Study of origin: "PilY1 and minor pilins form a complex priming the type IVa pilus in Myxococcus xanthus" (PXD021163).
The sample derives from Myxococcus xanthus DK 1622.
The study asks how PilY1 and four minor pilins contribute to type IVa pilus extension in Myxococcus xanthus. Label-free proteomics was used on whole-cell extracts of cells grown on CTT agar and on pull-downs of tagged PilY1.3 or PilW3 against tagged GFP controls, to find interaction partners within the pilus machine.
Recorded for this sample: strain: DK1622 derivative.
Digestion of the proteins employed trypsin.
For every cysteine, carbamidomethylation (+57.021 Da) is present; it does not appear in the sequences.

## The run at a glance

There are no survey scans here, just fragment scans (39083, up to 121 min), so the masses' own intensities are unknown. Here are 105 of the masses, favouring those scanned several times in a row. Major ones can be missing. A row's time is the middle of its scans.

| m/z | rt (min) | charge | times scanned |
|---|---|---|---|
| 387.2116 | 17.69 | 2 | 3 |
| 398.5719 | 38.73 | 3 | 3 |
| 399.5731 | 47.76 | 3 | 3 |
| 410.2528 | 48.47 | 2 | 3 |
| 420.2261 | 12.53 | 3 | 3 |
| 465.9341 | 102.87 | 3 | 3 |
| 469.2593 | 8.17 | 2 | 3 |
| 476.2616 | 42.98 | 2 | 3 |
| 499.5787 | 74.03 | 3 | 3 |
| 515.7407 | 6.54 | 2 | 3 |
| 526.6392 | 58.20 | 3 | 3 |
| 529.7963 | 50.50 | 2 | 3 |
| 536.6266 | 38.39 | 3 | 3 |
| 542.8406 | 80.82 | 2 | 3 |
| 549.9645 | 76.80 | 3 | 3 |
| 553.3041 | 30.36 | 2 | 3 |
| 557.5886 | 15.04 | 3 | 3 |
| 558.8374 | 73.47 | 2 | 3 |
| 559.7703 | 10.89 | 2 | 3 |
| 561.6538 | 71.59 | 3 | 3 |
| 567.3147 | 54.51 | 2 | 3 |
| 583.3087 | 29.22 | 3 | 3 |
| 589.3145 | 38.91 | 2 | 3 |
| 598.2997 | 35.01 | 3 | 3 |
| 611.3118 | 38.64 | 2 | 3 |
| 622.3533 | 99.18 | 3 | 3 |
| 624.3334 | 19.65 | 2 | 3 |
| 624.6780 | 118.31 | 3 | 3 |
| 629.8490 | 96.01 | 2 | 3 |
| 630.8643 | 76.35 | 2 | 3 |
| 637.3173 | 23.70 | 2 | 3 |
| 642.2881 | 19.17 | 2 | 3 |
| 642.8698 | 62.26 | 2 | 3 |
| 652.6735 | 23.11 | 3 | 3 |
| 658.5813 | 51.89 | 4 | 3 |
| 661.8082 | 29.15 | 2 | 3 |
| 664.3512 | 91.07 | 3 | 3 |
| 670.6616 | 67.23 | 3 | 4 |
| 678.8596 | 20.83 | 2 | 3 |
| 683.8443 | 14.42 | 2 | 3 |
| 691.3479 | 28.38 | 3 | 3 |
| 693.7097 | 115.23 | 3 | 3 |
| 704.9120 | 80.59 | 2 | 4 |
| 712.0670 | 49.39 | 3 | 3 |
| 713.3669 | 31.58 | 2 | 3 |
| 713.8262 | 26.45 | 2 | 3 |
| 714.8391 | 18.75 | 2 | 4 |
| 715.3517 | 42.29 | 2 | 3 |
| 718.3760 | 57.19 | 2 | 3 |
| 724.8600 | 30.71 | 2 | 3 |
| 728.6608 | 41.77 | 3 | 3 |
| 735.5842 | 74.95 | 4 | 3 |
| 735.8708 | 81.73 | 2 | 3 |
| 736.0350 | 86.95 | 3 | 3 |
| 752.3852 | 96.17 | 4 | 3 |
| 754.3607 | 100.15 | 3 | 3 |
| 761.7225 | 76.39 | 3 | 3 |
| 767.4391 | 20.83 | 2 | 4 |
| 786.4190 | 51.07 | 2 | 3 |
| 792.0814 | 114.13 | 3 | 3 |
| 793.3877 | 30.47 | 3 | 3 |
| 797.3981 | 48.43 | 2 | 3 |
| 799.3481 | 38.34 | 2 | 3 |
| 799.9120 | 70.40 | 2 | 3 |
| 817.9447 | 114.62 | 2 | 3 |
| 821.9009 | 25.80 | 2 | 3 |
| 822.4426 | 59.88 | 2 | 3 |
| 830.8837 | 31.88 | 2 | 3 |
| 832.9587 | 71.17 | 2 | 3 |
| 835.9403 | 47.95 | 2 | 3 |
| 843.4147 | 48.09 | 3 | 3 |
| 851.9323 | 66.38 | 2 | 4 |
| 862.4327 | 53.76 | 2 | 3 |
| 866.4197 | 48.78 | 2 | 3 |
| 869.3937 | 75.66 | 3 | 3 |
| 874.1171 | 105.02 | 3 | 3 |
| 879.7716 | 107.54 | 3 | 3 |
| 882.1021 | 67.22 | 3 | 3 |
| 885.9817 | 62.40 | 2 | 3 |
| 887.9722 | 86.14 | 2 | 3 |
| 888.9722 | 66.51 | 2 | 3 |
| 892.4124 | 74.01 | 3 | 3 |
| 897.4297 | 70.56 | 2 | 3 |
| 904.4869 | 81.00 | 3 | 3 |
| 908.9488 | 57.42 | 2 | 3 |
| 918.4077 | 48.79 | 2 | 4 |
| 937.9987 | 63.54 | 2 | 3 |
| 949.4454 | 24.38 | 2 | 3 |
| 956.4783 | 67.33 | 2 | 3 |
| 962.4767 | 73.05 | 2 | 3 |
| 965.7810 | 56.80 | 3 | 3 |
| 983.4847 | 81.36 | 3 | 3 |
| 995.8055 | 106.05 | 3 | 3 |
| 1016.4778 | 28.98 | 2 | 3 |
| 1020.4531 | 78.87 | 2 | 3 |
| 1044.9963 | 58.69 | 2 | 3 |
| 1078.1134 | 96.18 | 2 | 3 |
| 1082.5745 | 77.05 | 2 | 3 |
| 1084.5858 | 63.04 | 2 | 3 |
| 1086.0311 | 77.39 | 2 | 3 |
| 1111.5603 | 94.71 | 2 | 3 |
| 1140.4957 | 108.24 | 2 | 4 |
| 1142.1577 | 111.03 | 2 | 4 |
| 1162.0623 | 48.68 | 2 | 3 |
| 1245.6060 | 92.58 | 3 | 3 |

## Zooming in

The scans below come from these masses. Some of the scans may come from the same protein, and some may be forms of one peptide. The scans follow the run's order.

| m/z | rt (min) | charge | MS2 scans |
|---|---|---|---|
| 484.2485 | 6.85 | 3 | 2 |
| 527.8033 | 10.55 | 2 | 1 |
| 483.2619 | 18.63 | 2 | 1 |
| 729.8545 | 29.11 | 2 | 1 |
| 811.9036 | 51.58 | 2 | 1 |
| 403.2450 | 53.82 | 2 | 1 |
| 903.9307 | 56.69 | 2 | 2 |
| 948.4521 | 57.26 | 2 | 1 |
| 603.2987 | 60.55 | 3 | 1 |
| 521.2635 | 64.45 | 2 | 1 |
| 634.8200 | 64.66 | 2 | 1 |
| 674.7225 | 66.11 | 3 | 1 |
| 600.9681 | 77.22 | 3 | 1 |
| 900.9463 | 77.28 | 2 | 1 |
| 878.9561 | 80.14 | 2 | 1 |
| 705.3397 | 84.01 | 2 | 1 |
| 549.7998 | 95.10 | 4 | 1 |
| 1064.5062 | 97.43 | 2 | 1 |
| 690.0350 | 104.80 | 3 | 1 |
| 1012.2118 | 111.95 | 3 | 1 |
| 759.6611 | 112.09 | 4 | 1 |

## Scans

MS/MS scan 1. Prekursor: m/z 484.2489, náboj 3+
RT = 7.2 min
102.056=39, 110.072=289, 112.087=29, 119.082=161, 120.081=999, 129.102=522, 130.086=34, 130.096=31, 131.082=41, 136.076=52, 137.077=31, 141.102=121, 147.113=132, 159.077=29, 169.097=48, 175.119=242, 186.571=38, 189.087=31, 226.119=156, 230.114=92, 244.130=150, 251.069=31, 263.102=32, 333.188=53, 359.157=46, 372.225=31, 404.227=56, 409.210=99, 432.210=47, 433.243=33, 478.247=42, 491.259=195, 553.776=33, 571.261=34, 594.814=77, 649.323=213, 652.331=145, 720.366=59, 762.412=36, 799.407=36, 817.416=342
Putative peptide: FDKDKPAGTSASAR
How sure: near certain
From: ATPase (MXAN_3976, Q1D5B7)
Peak annotations: 112.087 [R-NH3 immonium], 120.081 [F immonium], 131.082 [int GT-CO], 141.102 [int PA-CO], 159.077 [int GT], 169.097 [int PA], 175.119 [y(1)], 189.087 [int TS], 226.119 [int PAG], 230.114 [int AGT], 244.130 [int DK], 263.102 [b(2)], 333.188 [y(3)], 359.157 [int DKD], 372.225 [int KDK], 404.227 [y(4)], 409.210 [y(9) 2+], 478.247 [prec-H2O 3+], 491.259 [y(5)], 594.814 [y(12) 2+], 649.323 [y(7)], 652.331 [y(13) 2+], 720.366 [y(8)], 799.407 [y(9)-H2O], 817.416 [y(9)]

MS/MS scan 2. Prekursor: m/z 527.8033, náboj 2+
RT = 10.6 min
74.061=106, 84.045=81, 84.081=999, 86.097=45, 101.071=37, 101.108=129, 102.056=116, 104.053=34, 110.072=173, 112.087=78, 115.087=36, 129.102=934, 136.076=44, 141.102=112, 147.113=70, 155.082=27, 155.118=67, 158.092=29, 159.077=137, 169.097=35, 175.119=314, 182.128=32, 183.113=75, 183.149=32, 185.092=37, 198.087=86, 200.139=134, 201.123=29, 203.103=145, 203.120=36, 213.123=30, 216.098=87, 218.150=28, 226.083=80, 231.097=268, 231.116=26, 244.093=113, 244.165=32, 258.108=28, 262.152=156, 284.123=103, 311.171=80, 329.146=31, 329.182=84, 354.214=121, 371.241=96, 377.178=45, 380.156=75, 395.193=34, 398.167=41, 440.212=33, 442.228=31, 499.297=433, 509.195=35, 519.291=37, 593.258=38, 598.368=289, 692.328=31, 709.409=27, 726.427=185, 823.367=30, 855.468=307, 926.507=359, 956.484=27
Putative peptide: KAEQVGAPVR
How sure: near certain
From: Dihydrofolate synthase/folylpolyglutamate synthase (folC, Q1D8V1)
Peak annotations: 84.045 [E-H2O immonium], 84.081 [K-NH3 immonium], 101.071 [Q immonium], 101.108 [a(1)], 102.056 [E immonium], 112.087 [R-NH3 immonium], 158.092 [y(1)-NH3], 175.119 [y(1)], 182.128 [b(2)-H2O], 183.113 [b(2)-NH3], 200.139 [b(2)], 311.171 [b(3)-H2O], 329.146 [int AEQ], 329.182 [b(3)], 354.214 [y(3)-NH3], 371.241 [y(3)], 440.212 [b(4)-NH3], 499.297 [y(5)], 519.291 [prec-NH3 2+], 598.368 [y(6)], 726.427 [y(7)], 855.468 [y(8)], 926.507 [y(9)]

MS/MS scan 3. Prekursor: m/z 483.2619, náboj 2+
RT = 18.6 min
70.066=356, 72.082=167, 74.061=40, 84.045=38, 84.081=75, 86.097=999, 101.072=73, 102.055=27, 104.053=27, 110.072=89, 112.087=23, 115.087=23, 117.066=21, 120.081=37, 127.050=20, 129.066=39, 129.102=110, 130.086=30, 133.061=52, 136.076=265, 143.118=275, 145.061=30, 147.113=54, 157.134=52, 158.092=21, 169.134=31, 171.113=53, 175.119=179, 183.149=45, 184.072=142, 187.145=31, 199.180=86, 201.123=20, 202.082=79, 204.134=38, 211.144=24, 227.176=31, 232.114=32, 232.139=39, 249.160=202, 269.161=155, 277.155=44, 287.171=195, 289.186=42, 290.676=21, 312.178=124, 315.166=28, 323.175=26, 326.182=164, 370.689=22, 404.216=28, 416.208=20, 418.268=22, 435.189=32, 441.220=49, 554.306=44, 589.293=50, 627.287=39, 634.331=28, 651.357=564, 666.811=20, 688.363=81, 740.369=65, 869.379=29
Putative peptide: GSGIPLEHR
How sure: near certain
From: Pseudouridine-5'-phosphate glycosidase (psuG, Q1D739)
Peak annotations: 70.066 [P immonium], 84.045 [E-H2O immonium], 86.097 [L/I immonium], 102.055 [E immonium], 110.072 [H immonium], 112.087 [R-NH3 immonium], 117.066 [a(2)], 127.050 [b(2)-H2O], 143.118 [int GI-CO], 145.061 [b(2)], 158.092 [y(1)-NH3], 171.113 [int GI], 175.119 [y(1)], 183.149 [int IP-CO], 184.072 [b(3)-H2O], 202.082 [b(3)], 211.144 [int IP], 287.171 [a(4)], 312.178 [y(2)], 315.166 [b(4)], 326.182 [y(5) 2+], 441.220 [y(3)], 554.306 [y(4)], 634.331 [y(5)-NH3], 651.357 [y(5)]

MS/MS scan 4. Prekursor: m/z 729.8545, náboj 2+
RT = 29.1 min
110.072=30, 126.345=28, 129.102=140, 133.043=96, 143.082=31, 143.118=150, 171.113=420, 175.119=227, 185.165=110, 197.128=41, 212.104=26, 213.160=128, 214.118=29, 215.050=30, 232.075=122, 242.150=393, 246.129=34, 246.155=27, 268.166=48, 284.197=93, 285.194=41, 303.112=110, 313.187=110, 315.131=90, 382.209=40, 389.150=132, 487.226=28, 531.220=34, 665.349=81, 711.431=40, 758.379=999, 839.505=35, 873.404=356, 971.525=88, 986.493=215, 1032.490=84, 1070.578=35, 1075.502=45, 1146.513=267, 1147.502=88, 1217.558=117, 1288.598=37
Putative peptide: VAAACLDPTQQER
How sure: near certain
From: histidine kinase (MXAN_6953, Q1CX05)
Peak annotations: 133.043 [C(cam) immonium], 143.082 [int AA], 143.118 [a(2)], 171.113 [b(2)], 175.119 [y(1)], 214.118 [int AAA], 232.075 [int AC], 242.150 [b(3)], 285.194 [a(4)], 303.112 [int AAC], 313.187 [b(4)], 389.150 [int CLD], 758.379 [y(6)], 873.404 [y(7)], 986.493 [y(8)], 1146.513 [y(9)], 1217.558 [y(10)], 1288.598 [y(11)]

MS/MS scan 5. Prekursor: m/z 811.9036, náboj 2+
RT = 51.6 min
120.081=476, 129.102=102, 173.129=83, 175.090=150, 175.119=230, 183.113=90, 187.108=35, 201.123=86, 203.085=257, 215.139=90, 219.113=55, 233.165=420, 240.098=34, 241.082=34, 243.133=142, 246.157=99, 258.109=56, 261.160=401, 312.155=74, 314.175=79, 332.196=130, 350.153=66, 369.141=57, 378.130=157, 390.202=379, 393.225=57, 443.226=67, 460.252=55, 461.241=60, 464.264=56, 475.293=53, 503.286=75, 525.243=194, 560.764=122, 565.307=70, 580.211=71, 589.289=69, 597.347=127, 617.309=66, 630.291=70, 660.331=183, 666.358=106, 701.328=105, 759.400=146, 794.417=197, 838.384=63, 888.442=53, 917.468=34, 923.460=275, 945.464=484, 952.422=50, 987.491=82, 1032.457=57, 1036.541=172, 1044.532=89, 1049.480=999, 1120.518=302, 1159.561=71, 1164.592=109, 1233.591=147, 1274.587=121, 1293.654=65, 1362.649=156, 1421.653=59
Putative peptide: VTEEQLEQTTAFAR
How sure: near certain
From: ATP-binding protein, ClpX family (MXAN_0540, Q1DEW4)
Peak annotations: 120.081 [F immonium], 173.129 [a(2)], 175.119 [y(1)], 183.113 [b(2)-H2O], 201.123 [b(2)], 246.157 [y(2)], 312.155 [b(3)-H2O], 393.225 [y(3)], 464.264 [y(4)], 565.307 [y(5)], 666.358 [y(6)], 794.417 [y(7)], 923.460 [y(8)], 1036.541 [y(9)], 1159.561 [b(10)], 1164.592 [y(10)], 1293.654 [y(11)]
Probably co-isolated: FLELAPNHAYYER/2 at m/z 811.90, with 261.160 [b(2)], 390.202 [b(3)], 503.286 [b(4)], 630.291 [y(4)], 701.328 [y(5)], 838.384 [y(6)], 952.422 [y(7)], 1049.480 [y(8)], 1120.518 [y(9)], 1362.649 [y(11)]

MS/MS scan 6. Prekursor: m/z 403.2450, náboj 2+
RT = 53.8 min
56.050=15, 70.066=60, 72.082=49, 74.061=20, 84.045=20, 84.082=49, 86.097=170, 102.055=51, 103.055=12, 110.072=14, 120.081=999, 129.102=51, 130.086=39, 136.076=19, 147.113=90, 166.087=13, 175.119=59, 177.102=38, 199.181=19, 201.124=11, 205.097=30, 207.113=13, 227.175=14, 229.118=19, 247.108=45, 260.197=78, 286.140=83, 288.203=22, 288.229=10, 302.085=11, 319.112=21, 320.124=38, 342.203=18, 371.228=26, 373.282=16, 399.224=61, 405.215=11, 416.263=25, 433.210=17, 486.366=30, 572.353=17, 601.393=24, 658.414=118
Putative peptide: FGDLIIK
How sure: likely
Other possibilities: FGDLLLK, long shot
Mass alone cannot separate the I and L versions.
From: ATPase (MXAN_3976, Q1D5B7)
Peak annotations (top candidate): 84.082 [K-NH3 immonium], 86.097 [L/I immonium], 120.081 [F immonium], 129.102 [y(1)-H2O], 130.086 [y(1)-NH3], 147.113 [y(1)], 177.102 [a(2)], 199.181 [int LI-CO], 201.124 [int DL-CO], 205.097 [b(2)], 227.175 [int LI], 229.118 [int DL], 260.197 [y(2)], 286.140 [int GDL], 320.124 [b(3)], 342.203 [int DLI], 373.282 [y(3)], 399.224 [int GDLI], 405.215 [a(4)], 433.210 [b(4)], 486.366 [y(4)], 601.393 [y(5)], 658.414 [y(6)]

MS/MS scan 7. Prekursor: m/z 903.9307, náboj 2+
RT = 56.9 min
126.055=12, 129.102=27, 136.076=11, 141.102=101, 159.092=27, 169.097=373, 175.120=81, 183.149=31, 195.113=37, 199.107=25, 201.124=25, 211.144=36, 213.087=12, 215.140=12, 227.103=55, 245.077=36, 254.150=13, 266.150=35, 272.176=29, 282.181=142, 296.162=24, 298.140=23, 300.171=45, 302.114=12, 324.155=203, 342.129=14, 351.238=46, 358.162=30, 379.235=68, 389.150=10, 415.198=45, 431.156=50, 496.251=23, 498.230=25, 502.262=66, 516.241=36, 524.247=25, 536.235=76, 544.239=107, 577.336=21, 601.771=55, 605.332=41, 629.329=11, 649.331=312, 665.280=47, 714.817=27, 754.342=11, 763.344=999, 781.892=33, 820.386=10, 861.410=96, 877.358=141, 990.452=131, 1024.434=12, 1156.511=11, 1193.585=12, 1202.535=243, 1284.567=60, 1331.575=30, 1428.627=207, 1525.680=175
Putative peptide: PALPPEPDEPDFPTER
How sure: near certain
From: ATPase (MXAN_3976, Q1D5B7)
Peak annotations: 141.102 [a(2)], 169.097 [b(2)], 175.120 [y(1)], 183.149 [int LP-CO], 195.113 [int PP], 199.107 [int PT], 211.144 [int LP], 213.087 [int PD], 227.103 [int PE], 245.077 [int DE], 282.181 [b(3)], 324.155 [int PPE], 342.129 [int EPD], 351.238 [a(4)], 379.235 [b(4)], 502.262 [y(4)], 536.235 [int PPEPD], 544.239 [y(9)-H2O 2+], 577.336 [a(6)], 601.771 [y(10) 2+], 605.332 [b(6)], 649.331 [y(5)], 665.280 [int PPEPDE], 714.817 [y(12) 2+], 754.342 [y(13)-H2O 2+], 763.344 [y(13) 2+], 861.410 [y(7)], 990.452 [y(8)], 1202.535 [y(10)], 1331.575 [y(11)], 1428.627 [y(12)], 1525.680 [y(13)]

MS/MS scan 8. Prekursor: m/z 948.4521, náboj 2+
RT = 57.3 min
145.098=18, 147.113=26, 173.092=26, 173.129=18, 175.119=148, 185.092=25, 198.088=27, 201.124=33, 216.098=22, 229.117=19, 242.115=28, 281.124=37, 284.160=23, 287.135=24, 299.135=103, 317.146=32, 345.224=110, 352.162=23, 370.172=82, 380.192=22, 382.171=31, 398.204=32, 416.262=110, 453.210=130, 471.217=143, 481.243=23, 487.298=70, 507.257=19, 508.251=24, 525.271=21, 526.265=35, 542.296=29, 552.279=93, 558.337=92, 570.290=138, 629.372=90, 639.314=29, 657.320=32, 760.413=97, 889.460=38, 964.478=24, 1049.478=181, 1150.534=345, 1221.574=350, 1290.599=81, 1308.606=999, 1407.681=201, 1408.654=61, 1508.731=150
Putative peptide: ATGGTTVSATCEMAAAAGIR
How sure: near certain
From: Pseudouridine-5'-phosphate glycosidase (psuG, Q1D739)
Peak annotations: 145.098 [a(2)], 173.092 [b(2)], 173.129 [int TV-CO], 175.119 [y(1)], 198.088 [int TGG-H2O], 201.124 [int TV], 216.098 [int TGG], 287.135 [b(4)], 317.146 [int TGGT], 345.224 [y(3)], 370.172 [b(5)-H2O], 416.262 [y(4)], 471.217 [b(6)-H2O], 487.298 [y(5)], 558.337 [y(6)], 570.290 [b(7)-H2O], 629.372 [y(7)], 657.320 [b(8)-H2O], 760.413 [y(8)], 889.460 [y(9)], 1049.478 [y(10)], 1150.534 [y(11)], 1221.574 [y(12)], 1290.599 [y(13)-H2O], 1308.606 [y(13)], 1407.681 [y(14)], 1508.731 [y(15)]

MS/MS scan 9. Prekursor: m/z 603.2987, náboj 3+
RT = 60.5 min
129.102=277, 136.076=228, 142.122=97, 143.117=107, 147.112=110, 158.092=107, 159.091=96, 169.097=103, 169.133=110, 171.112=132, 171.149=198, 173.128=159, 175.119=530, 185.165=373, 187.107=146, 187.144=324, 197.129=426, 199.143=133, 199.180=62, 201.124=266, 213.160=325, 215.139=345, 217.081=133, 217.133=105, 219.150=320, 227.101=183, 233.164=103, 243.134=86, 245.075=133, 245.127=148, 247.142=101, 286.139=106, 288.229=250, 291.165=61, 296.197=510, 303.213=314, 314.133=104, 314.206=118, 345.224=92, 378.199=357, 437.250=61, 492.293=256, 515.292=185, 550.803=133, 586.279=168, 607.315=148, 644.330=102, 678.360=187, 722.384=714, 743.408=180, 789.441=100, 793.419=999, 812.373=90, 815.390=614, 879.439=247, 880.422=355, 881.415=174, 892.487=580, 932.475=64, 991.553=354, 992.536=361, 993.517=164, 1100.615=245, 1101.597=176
Putative peptide: IRVDSEDISDADFGLR
How sure: very likely
From: Dihydrofolate synthase/folylpolyglutamate synthase (folC, Q1D8V1)
Peak annotations: 158.092 [y(1)-NH3], 175.119 [y(1)], 345.224 [y(3)], 492.293 [y(4)], 607.315 [y(5)], 678.360 [y(6)], 815.390 [b(7)], 880.422 [y(8)], 993.517 [y(9)]

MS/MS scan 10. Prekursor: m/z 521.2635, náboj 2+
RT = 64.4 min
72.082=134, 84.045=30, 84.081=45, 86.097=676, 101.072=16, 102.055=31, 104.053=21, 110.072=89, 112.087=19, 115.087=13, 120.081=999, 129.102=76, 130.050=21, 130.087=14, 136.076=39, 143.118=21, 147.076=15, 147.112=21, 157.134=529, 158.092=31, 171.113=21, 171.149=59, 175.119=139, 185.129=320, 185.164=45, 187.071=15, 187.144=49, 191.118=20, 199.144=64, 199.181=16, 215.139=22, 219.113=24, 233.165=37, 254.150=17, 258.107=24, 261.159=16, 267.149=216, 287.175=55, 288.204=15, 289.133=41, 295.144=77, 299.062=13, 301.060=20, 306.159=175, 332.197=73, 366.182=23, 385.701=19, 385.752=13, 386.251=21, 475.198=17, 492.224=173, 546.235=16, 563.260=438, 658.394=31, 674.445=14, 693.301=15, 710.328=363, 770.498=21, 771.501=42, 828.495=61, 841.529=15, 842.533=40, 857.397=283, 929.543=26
Putative peptide: ALFFAGEMR
How sure: near certain
From: ATPase (MXAN_3976, Q1D5B7)
Peak annotations: 84.045 [E-H2O immonium], 86.097 [L/I immonium], 102.055 [E immonium], 104.053 [M immonium], 112.087 [R-NH3 immonium], 120.081 [F immonium], 157.134 [a(2)], 158.092 [y(1)-NH3], 175.119 [y(1)], 185.129 [b(2)], 187.071 [int GE], 191.118 [int FA-CO], 219.113 [int FA], 233.165 [int LF-CO], 258.107 [int AGE], 261.159 [int LF], 267.149 [int FF-CO], 289.133 [y(2)-NH3], 295.144 [int FF], 306.159 [y(2)], 332.197 [b(3)], 366.182 [int FFA], 475.198 [y(4)-NH3], 492.224 [y(4)], 546.235 [y(5)-NH3], 563.260 [y(5)], 693.301 [y(6)-NH3], 710.328 [y(6)], 857.397 [y(7)]

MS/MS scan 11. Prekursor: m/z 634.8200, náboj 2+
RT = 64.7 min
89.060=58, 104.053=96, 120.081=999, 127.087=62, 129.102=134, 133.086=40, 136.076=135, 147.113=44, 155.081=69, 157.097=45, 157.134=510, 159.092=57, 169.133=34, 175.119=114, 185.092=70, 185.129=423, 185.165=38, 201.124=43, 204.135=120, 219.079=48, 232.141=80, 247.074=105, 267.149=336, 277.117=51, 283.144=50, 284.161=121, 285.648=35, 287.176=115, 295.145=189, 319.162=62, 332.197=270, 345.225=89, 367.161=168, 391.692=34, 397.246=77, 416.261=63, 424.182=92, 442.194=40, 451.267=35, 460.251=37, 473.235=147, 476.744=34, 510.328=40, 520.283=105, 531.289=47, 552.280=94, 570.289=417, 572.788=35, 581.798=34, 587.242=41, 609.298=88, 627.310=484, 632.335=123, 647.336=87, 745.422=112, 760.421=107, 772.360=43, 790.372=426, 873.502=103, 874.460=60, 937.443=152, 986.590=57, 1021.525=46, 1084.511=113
Putative peptide: AIFFYGPPGN[+0.9840]GK
How sure: near certain
From: ATPase (MXAN_3976, Q1D5B7)
Peak annotations: 120.081 [F immonium], 127.087 [int GP-CO], 129.102 [y(1)-H2O], 136.076 [Y immonium], 147.113 [y(1)], 155.081 [int GP], 157.134 [a(2)], 185.129 [b(2)], 204.135 [y(2)], 267.149 [int FF-CO], 285.648 [y(6) 2+], 295.145 [int FF], 319.162 [y(3)], 332.197 [b(3)], 367.161 [int PPGN[+0.9840]], 424.182 [int PPGN[+0.9840]G], 473.235 [y(5)], 570.289 [y(6)], 627.310 [y(7)], 790.372 [y(8)], 937.443 [y(9)], 1084.511 [y(10)]

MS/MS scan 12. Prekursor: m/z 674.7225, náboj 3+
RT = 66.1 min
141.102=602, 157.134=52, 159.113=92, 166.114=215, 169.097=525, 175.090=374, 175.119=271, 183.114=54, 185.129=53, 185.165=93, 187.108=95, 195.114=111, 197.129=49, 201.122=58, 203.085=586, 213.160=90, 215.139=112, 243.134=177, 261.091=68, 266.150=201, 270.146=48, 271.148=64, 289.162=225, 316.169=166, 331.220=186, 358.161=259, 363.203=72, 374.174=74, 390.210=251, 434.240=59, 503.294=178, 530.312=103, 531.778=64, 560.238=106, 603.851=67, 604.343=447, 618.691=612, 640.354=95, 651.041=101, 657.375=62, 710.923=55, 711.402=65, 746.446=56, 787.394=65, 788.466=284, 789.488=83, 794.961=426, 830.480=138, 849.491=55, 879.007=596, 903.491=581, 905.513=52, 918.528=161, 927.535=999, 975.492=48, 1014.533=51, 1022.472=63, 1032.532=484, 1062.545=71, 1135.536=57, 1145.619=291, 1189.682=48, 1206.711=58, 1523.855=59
Putative peptide: APPPAPATLPSVIVAPPDRR
How sure: near certain
From: ATPase (MXAN_3976, Q1D5B7)
Peak annotations: 141.102 [a(2)], 159.113 [int SV-CO], 166.114 [y(2) 2+], 169.097 [b(2)], 175.119 [y(1)], 185.165 [int VI-CO], 187.108 [int SV], 195.114 [int PP], 197.129 [int TL-H2O], 213.160 [int VI], 215.139 [int TL], 266.150 [b(3)], 270.146 [int PAT], 331.220 [y(2)], 363.203 [b(4)], 434.240 [b(5)], 503.294 [y(9)-NH3 2+], 603.851 [y(11) 2+], 618.691 [y(18) 3+], 640.354 [y(5)], 651.041 [y(19) 3+], 710.923 [y(13) 2+], 794.961 [y(15) 2+], 830.480 [y(16) 2+], 879.007 [y(17) 2+], 918.528 [y(18)-H2O 2+], 927.535 [y(18) 2+]

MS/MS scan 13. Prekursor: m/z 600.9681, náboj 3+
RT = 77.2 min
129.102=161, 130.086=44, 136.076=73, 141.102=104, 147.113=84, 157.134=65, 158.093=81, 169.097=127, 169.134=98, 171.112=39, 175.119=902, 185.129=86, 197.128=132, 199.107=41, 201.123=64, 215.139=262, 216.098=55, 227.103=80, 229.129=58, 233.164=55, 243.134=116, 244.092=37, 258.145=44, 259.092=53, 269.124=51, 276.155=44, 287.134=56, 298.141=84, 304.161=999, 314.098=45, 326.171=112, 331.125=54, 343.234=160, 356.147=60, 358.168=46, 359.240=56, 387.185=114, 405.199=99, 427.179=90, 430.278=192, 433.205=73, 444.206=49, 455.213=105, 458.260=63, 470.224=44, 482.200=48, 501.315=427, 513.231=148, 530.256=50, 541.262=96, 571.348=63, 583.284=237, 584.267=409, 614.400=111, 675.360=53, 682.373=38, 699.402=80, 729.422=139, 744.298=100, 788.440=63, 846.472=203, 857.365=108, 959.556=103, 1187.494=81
Putative peptide: GASEHFDISQDIAALAR
How sure: near certain
From: Pseudouridine-5'-phosphate glycosidase (psuG, Q1D739)
Peak annotations: 158.093 [y(1)-NH3], 175.119 [y(1)], 216.098 [b(3)], 229.129 [y(2)-NH3], 331.125 [int SQD], 359.240 [y(3)], 430.278 [y(4)], 444.206 [int DISQ], 482.200 [b(5)], 501.315 [y(5)], 614.400 [y(6)], 729.422 [y(7)], 744.298 [b(7)], 1187.494 [b(11)]

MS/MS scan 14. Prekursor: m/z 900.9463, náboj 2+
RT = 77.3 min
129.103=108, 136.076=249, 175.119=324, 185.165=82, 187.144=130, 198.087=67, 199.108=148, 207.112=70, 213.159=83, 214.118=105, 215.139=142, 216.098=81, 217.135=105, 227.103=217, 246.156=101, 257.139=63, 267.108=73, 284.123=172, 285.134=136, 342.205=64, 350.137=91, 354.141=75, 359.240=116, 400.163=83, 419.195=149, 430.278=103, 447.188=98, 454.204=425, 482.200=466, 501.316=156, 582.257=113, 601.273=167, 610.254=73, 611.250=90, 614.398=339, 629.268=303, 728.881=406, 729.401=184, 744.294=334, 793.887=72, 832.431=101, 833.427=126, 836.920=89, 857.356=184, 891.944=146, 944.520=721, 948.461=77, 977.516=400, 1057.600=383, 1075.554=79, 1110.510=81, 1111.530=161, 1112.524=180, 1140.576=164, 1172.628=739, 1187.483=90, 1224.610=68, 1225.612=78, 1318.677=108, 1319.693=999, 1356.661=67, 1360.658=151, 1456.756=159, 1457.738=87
Same neutral mass as scan 13, in a different charge state and at about the same time. Recurring here: that scan's b(3), b(5), b(7), y(1), y(3), y(4), y(5) and y(6).
Putative peptide: GASEHFDISQDIAALAR
How sure: near certain
From: Pseudouridine-5'-phosphate glycosidase (psuG, Q1D739)
Peak annotations: 175.119 [y(1)], 198.087 [b(3)-H2O], 216.098 [b(3)], 246.156 [y(2)], 257.139 [int HF-CO], 267.108 [int EH], 285.134 [int HF], 354.141 [int SEH], 359.240 [y(3)], 400.163 [int HFD], 430.278 [y(4)], 454.204 [a(5)], 482.200 [b(5)], 501.316 [y(5)], 601.273 [a(6)], 614.398 [y(6)], 629.268 [b(6)], 728.881 [y(13) 2+], 744.294 [b(7)], 836.920 [y(15) 2+], 891.944 [prec-H2O 2+], 944.520 [y(9)], 1057.600 [y(10)], 1172.628 [y(11)], 1319.693 [y(12)], 1456.756 [y(13)]

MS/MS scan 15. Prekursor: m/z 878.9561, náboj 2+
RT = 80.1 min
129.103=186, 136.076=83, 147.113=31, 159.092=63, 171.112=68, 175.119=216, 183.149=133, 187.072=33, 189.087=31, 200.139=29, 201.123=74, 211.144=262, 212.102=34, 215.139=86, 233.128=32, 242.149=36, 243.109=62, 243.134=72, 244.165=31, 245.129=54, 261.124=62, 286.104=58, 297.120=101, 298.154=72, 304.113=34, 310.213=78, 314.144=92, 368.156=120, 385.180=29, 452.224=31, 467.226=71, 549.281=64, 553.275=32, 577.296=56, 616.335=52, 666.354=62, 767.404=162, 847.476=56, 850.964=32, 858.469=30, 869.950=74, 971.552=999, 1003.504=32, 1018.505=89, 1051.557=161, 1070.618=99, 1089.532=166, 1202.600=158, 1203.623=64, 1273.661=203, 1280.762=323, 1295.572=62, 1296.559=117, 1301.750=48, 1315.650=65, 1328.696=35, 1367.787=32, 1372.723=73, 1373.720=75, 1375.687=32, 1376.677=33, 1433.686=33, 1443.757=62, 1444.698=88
Putative peptide: QNAAVALACLEALQER
How sure: near certain
From: Dihydrofolate synthase/folylpolyglutamate synthase (folC, Q1D8V1)
Peak annotations: 175.119 [y(1)], 242.149 [int AAV], 243.109 [b(2)], 297.120 [b(3)-NH3], 314.144 [b(3)], 368.156 [b(4)-NH3], 385.180 [b(4)], 467.226 [b(5)-NH3], 616.335 [y(5)], 858.469 [y(7)], 869.950 [prec-H2O 2+], 1018.505 [y(8)], 1089.532 [y(9)], 1202.600 [y(10)], 1273.661 [y(11)], 1372.723 [y(12)], 1373.720 [y(12) M+1], 1443.757 [y(13)]

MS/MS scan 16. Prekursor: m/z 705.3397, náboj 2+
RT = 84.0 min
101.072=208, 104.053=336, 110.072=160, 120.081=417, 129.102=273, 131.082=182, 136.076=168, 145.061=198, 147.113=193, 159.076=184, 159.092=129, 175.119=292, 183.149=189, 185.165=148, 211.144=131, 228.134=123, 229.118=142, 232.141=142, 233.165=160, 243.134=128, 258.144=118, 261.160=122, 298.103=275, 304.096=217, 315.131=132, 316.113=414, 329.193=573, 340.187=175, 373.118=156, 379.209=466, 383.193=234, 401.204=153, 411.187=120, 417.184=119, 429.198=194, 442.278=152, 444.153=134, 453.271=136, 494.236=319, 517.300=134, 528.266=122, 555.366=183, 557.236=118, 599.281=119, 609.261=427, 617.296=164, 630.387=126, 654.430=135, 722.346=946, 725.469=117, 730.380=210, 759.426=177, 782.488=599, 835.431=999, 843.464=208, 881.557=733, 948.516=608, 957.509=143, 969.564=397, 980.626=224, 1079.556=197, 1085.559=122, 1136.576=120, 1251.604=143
Putative peptide: ASN[+0.9840]GMLLIDDFGR
How sure: near certain
From: ATPase (MXAN_3976, Q1D5B7)
Peak annotations: 104.053 [M immonium], 120.081 [F immonium], 131.082 [a(2)], 159.076 [b(2)], 175.119 [y(1)], 232.141 [y(2)], 304.096 [int N[+0.9840]GM], 379.209 [y(3)], 444.153 [b(5)-H2O], 494.236 [y(4)], 557.236 [b(6)-H2O], 609.261 [y(5)], 617.296 [y(11)-H2O 2+], 722.346 [y(6)], 835.431 [y(7)], 948.516 [y(8)], 1079.556 [y(9)], 1136.576 [y(10)], 1251.604 [y(11)]

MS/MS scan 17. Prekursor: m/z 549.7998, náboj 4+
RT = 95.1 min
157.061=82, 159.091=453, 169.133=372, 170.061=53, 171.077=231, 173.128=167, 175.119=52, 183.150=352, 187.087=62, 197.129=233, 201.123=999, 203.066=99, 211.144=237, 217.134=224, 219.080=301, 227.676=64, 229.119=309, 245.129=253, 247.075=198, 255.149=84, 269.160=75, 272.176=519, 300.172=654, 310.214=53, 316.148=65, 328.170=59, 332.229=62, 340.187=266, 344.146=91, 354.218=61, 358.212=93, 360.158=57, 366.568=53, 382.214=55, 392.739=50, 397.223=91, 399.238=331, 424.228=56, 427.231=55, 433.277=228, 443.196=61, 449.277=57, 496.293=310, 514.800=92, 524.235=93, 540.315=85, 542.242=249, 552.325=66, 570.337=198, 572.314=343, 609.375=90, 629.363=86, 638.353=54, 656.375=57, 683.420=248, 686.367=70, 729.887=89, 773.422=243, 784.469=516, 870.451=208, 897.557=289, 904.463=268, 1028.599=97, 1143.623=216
Putative peptide: WIVPLESDIDMLTLHTGKK
How sure: near certain
From: ATPase (MXAN_3976, Q1D5B7)
Peak annotations: 159.091 [W immonium], 169.133 [int VP-CO], 183.150 [int PL-CO], 197.129 [int VP], 201.123 [int DI-CO], 203.066 [int SD], 211.144 [int PL], 219.080 [int DM-CO], 229.119 [int DI], 247.075 [int DM], 272.176 [a(2)], 300.172 [b(2)], 310.214 [int IVP], 316.148 [int SDI], 332.229 [y(3)], 340.187 [int PLE], 344.146 [int DID], 360.158 [int IDM], 392.739 [y(7) 2+], 399.238 [b(3)], 424.228 [int HTGK], 433.277 [y(4)], 449.277 [y(8) 2+], 496.293 [b(4)], 514.800 [y(9) 2+], 542.242 [int PLESD], 552.325 [y(5)-H2O], 570.337 [y(5)], 572.314 [y(10) 2+], 609.375 [b(5)], 683.420 [y(6)], 686.367 [y(12) 2+], 729.887 [y(13) 2+], 784.469 [y(7)], 897.557 [y(8)], 1028.599 [y(9)], 1143.623 [y(10)]

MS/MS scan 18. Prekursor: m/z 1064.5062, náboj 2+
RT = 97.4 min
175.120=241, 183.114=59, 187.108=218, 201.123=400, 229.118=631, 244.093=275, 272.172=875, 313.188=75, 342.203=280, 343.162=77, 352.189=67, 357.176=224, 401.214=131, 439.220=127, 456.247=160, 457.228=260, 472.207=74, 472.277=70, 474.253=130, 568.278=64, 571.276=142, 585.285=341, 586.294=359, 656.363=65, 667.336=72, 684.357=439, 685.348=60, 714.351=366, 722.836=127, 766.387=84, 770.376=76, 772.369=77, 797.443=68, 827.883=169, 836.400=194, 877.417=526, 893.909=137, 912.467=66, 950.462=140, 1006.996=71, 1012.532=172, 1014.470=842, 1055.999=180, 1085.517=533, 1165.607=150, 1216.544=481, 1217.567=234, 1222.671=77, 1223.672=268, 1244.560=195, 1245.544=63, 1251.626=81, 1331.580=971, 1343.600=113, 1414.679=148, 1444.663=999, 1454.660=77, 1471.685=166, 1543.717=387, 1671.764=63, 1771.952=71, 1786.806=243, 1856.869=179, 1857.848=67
Putative peptide: DLLDQVIDMAHYQGQEPR
How sure: near certain
From: ATPase (MXAN_3976, Q1D5B7)
Peak annotations: 175.120 [y(1)], 201.123 [a(2)], 229.118 [b(2)], 244.093 [int DQ], 272.172 [y(2)], 342.203 [b(3)], 343.162 [int DQV], 357.176 [int LDQ], 401.214 [y(3)], 439.220 [b(4)-H2O], 456.247 [int LDQV], 457.228 [b(4)], 568.278 [y(5)-H2O], 585.285 [b(5)], 586.294 [y(5)], 656.363 [a(6)], 667.336 [b(6)-NH3], 684.357 [b(6)], 714.351 [y(6)], 722.836 [y(12) 2+], 772.369 [y(13) 2+], 797.443 [b(7)], 827.883 [y(14)-NH3 2+], 836.400 [y(14) 2+], 877.417 [y(7)], 893.909 [y(15) 2+], 912.467 [b(8)], 950.462 [y(16) 2+], 1006.996 [y(17) 2+], 1014.470 [y(8)], 1055.999 [prec-NH3 2+], 1085.517 [y(9)], 1216.544 [y(10)], 1251.626 [b(11)], 1331.580 [y(11)], 1414.679 [b(12)], 1444.663 [y(12)], 1543.717 [y(13)], 1671.764 [y(14)], 1786.806 [y(15)], 1856.869 [b(16)]

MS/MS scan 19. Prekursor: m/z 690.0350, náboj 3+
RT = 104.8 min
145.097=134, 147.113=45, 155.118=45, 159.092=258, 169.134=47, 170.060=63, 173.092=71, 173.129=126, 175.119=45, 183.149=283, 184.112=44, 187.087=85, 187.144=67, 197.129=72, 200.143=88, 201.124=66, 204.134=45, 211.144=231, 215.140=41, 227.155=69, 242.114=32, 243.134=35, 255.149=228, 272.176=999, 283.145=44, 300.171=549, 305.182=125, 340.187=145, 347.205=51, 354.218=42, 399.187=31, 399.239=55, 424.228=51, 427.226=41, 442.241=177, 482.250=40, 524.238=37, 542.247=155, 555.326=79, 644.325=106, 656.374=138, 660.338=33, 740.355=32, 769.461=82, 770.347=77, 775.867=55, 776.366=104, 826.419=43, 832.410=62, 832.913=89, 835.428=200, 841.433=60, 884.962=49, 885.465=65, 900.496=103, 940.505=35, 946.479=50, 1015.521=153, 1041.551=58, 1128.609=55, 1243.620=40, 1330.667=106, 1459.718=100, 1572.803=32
Compared with scan 17, this peptide measures about 128.09 Da lighter. Shared peaks include scan 17's b(2) and b(3). Moved by the same mass: scan 17's y(4) to 305.182 (y(3) here), y(5) to 442.241 (y(4) here), y(6) to 555.326 (y(5) here), y(7) to 656.374 (y(6) here), y(8) to 769.461 (y(7) here).
Putative peptide: WIVPLESDIDMLTLHTGK
How sure: near certain
From: ATPase (MXAN_3976, Q1D5B7)
Peak annotations: 147.113 [y(1)], 159.092 [W immonium], 169.134 [int VP-CO], 183.149 [int PL-CO], 187.144 [int LT-CO], 197.129 [int VP], 204.134 [y(2)], 211.144 [int PL], 215.140 [int LT], 243.134 [int LE], 272.176 [a(2)], 300.171 [b(2)], 305.182 [y(3)], 340.187 [int PLE], 399.239 [b(3)], 424.228 [y(4)-H2O], 442.241 [y(4)], 542.247 [int PLESD], 555.326 [y(5)], 656.374 [y(6)], 769.461 [y(7)], 826.419 [y(15)-H2O 2+], 835.428 [y(15) 2+], 884.962 [y(16) 2+], 885.465 [y(16) 2+ M+1], 900.496 [y(8)], 1015.521 [y(9)], 1128.609 [y(10)], 1330.667 [y(12)], 1459.718 [y(13)], 1572.803 [y(14)]

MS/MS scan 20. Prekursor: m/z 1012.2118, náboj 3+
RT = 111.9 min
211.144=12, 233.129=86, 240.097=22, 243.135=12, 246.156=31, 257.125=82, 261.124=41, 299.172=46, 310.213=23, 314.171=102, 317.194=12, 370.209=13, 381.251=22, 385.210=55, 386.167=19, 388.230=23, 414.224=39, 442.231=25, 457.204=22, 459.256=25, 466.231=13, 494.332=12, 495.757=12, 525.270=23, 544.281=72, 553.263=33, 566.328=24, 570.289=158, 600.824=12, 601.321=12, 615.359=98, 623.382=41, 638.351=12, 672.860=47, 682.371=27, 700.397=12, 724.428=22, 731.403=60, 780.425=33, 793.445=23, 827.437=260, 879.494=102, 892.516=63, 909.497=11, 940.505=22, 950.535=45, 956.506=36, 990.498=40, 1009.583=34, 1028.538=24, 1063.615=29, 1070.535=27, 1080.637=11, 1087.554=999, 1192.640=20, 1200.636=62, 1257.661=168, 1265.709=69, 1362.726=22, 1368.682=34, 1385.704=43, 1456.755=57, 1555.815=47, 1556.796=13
Putative peptide: ALEAGQPLVALETSVVAQGLPYPDNLAAAR
How sure: near certain
From: Pseudouridine-5'-phosphate glycosidase (psuG, Q1D739)
Peak annotations: 211.144 [int PL], 233.129 [int PY-CO], 243.135 [int LE], 246.156 [y(2)], 257.125 [int AGQ], 261.124 [int PY], 299.172 [int VAQ], 310.213 [int PLV], 314.171 [b(3)], 317.194 [y(3)], 370.209 [int AQGL], 381.251 [int PLVA], 385.210 [b(4)], 386.167 [int EAGQ], 388.230 [y(4)], 414.224 [y(8) 2+], 442.231 [b(5)], 494.332 [int PLVAL], 495.757 [y(9) 2+], 544.281 [y(10) 2+], 553.263 [b(6)-NH3], 570.289 [b(6)], 600.824 [y(11) 2+], 601.321 [y(11) 2+ M+1], 615.359 [y(6)], 780.425 [b(8)], 827.437 [y(8)], 879.494 [b(9)], 950.535 [b(10)], 990.498 [y(9)], 1063.615 [b(11)], 1070.535 [y(10)-NH3], 1087.554 [y(10)], 1200.636 [y(11)], 1257.661 [y(12)], 1362.726 [b(14)-H2O], 1368.682 [y(13)-NH3], 1456.755 [y(14)], 1555.815 [y(15)]

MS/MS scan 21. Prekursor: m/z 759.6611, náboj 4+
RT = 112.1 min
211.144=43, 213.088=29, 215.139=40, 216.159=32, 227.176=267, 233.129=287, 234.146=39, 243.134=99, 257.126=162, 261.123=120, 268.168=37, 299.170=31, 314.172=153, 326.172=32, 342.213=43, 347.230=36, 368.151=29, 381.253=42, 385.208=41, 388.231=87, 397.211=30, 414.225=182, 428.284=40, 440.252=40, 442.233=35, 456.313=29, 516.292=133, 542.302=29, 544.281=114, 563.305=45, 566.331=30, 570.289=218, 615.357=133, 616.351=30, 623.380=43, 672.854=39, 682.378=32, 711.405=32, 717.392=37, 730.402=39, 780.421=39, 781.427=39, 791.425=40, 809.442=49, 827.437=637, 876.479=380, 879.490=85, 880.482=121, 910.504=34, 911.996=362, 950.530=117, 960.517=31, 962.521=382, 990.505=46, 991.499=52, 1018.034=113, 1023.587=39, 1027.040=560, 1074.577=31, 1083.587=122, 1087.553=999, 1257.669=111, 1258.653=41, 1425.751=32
Putative peptide: ALEAGQPLVALETSVVAQGLPYPDNLAAAR with an M+1 precursor
How sure: very likely
From: Pseudouridine-5'-phosphate glycosidase (psuG, Q1D739)
Peak annotations: 211.144 [int PL], 213.088 [int PD], 215.139 [int LE-CO], 233.129 [int PY-CO], 243.134 [int LE], 257.126 [int AGQ], 261.123 [int PY], 268.168 [int GLP], 299.170 [int VAQ], 314.172 [b(3)], 381.253 [int PLVA], 385.208 [b(4)], 388.231 [y(4)], 414.225 [y(8) 2+], 442.233 [b(5)], 544.281 [y(10) 2+], 570.289 [b(6)], 615.357 [y(6)], 623.380 [int PLVALE], 780.421 [b(8)], 781.427 [b(8) M+1], 827.437 [y(8)], 879.490 [b(9)], 950.530 [b(10)], 990.505 [y(9)], 1087.553 [y(10)], 1257.669 [y(12)], 1425.751 [y(28) 2+]

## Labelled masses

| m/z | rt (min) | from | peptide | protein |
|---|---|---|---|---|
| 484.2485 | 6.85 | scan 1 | FDKDKPAGTSASAR | ATPase (Q1D5B7) |
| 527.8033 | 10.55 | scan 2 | KAEQVGAPVR | folC |
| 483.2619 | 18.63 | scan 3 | GSGIPLEHR | psuG |
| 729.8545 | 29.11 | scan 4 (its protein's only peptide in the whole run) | VAAACLDPTQQER | histidine kinase (Q1CX05) (rests on one peptide) |
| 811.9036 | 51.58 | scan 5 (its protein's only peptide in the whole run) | VTEEQLEQTTAFAR | ATP-binding protein, ClpX family (Q1DEW4) (rests on one peptide) |
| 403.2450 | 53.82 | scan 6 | FGDLIIK (I or L uncertain) | ATPase (Q1D5B7) |
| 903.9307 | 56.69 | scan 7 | PALPPEPDEPDFPTER | ATPase (Q1D5B7) |
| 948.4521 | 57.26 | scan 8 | ATGGTTVSATCEMAAAAGIR | psuG |
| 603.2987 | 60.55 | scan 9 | IRVDSEDISDADFGLR | folC |
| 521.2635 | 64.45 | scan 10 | ALFFAGEMR | ATPase (Q1D5B7) |
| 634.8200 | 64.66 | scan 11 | AIFFYGPPGN[+0.9840]GK | ATPase (Q1D5B7) |
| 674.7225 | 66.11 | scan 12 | APPPAPATLPSVIVAPPDRR | ATPase (Q1D5B7) |
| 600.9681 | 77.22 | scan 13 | GASEHFDISQDIAALAR | psuG |
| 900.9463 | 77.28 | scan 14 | GASEHFDISQDIAALAR | psuG |
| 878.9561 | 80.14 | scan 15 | QNAAVALACLEALQER | folC |
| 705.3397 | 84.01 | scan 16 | ASN[+0.9840]GMLLIDDFGR | ATPase (Q1D5B7) |
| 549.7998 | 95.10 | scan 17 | WIVPLESDIDMLTLHTGKK | ATPase (Q1D5B7) |
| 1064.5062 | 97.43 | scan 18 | DLLDQVIDMAHYQGQEPR | ATPase (Q1D5B7) |
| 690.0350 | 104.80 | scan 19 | WIVPLESDIDMLTLHTGK | ATPase (Q1D5B7) |
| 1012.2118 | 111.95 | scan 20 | ALEAGQPLVALETSVVAQGLPYPDNLAAAR | psuG |
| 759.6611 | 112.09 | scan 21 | ALEAGQPLVALETSVVAQGLPYPDNLAAAR with an M+1 precursor | psuG |

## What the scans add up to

- Scans 1, 6, 7, 10, 11, 12, 16, 17, 18 and 19: 10 peptides of ATPase (MXAN_3976, Q1D5B7). These scans cover residues 45-60, 71-90, 159-167, 265-271, 287-298, 388-400, 412-430, 515-532 and 549-562 of its 562 residues.
- Scans 2, 9 and 15: 3 peptides of Dihydrofolate synthase/folylpolyglutamate synthase (folC, Q1D8V1). These scans cover residues 62-77, 186-195 and 234-249 of its 410 residues.
- Scans 3, 8, 13, 14, 20 and 21: 4 peptides of Pseudouridine-5'-phosphate glycosidase (psuG, Q1D739). These scans cover residues 12-41, 99-118, 131-147 and 192-200 of its 303 residues.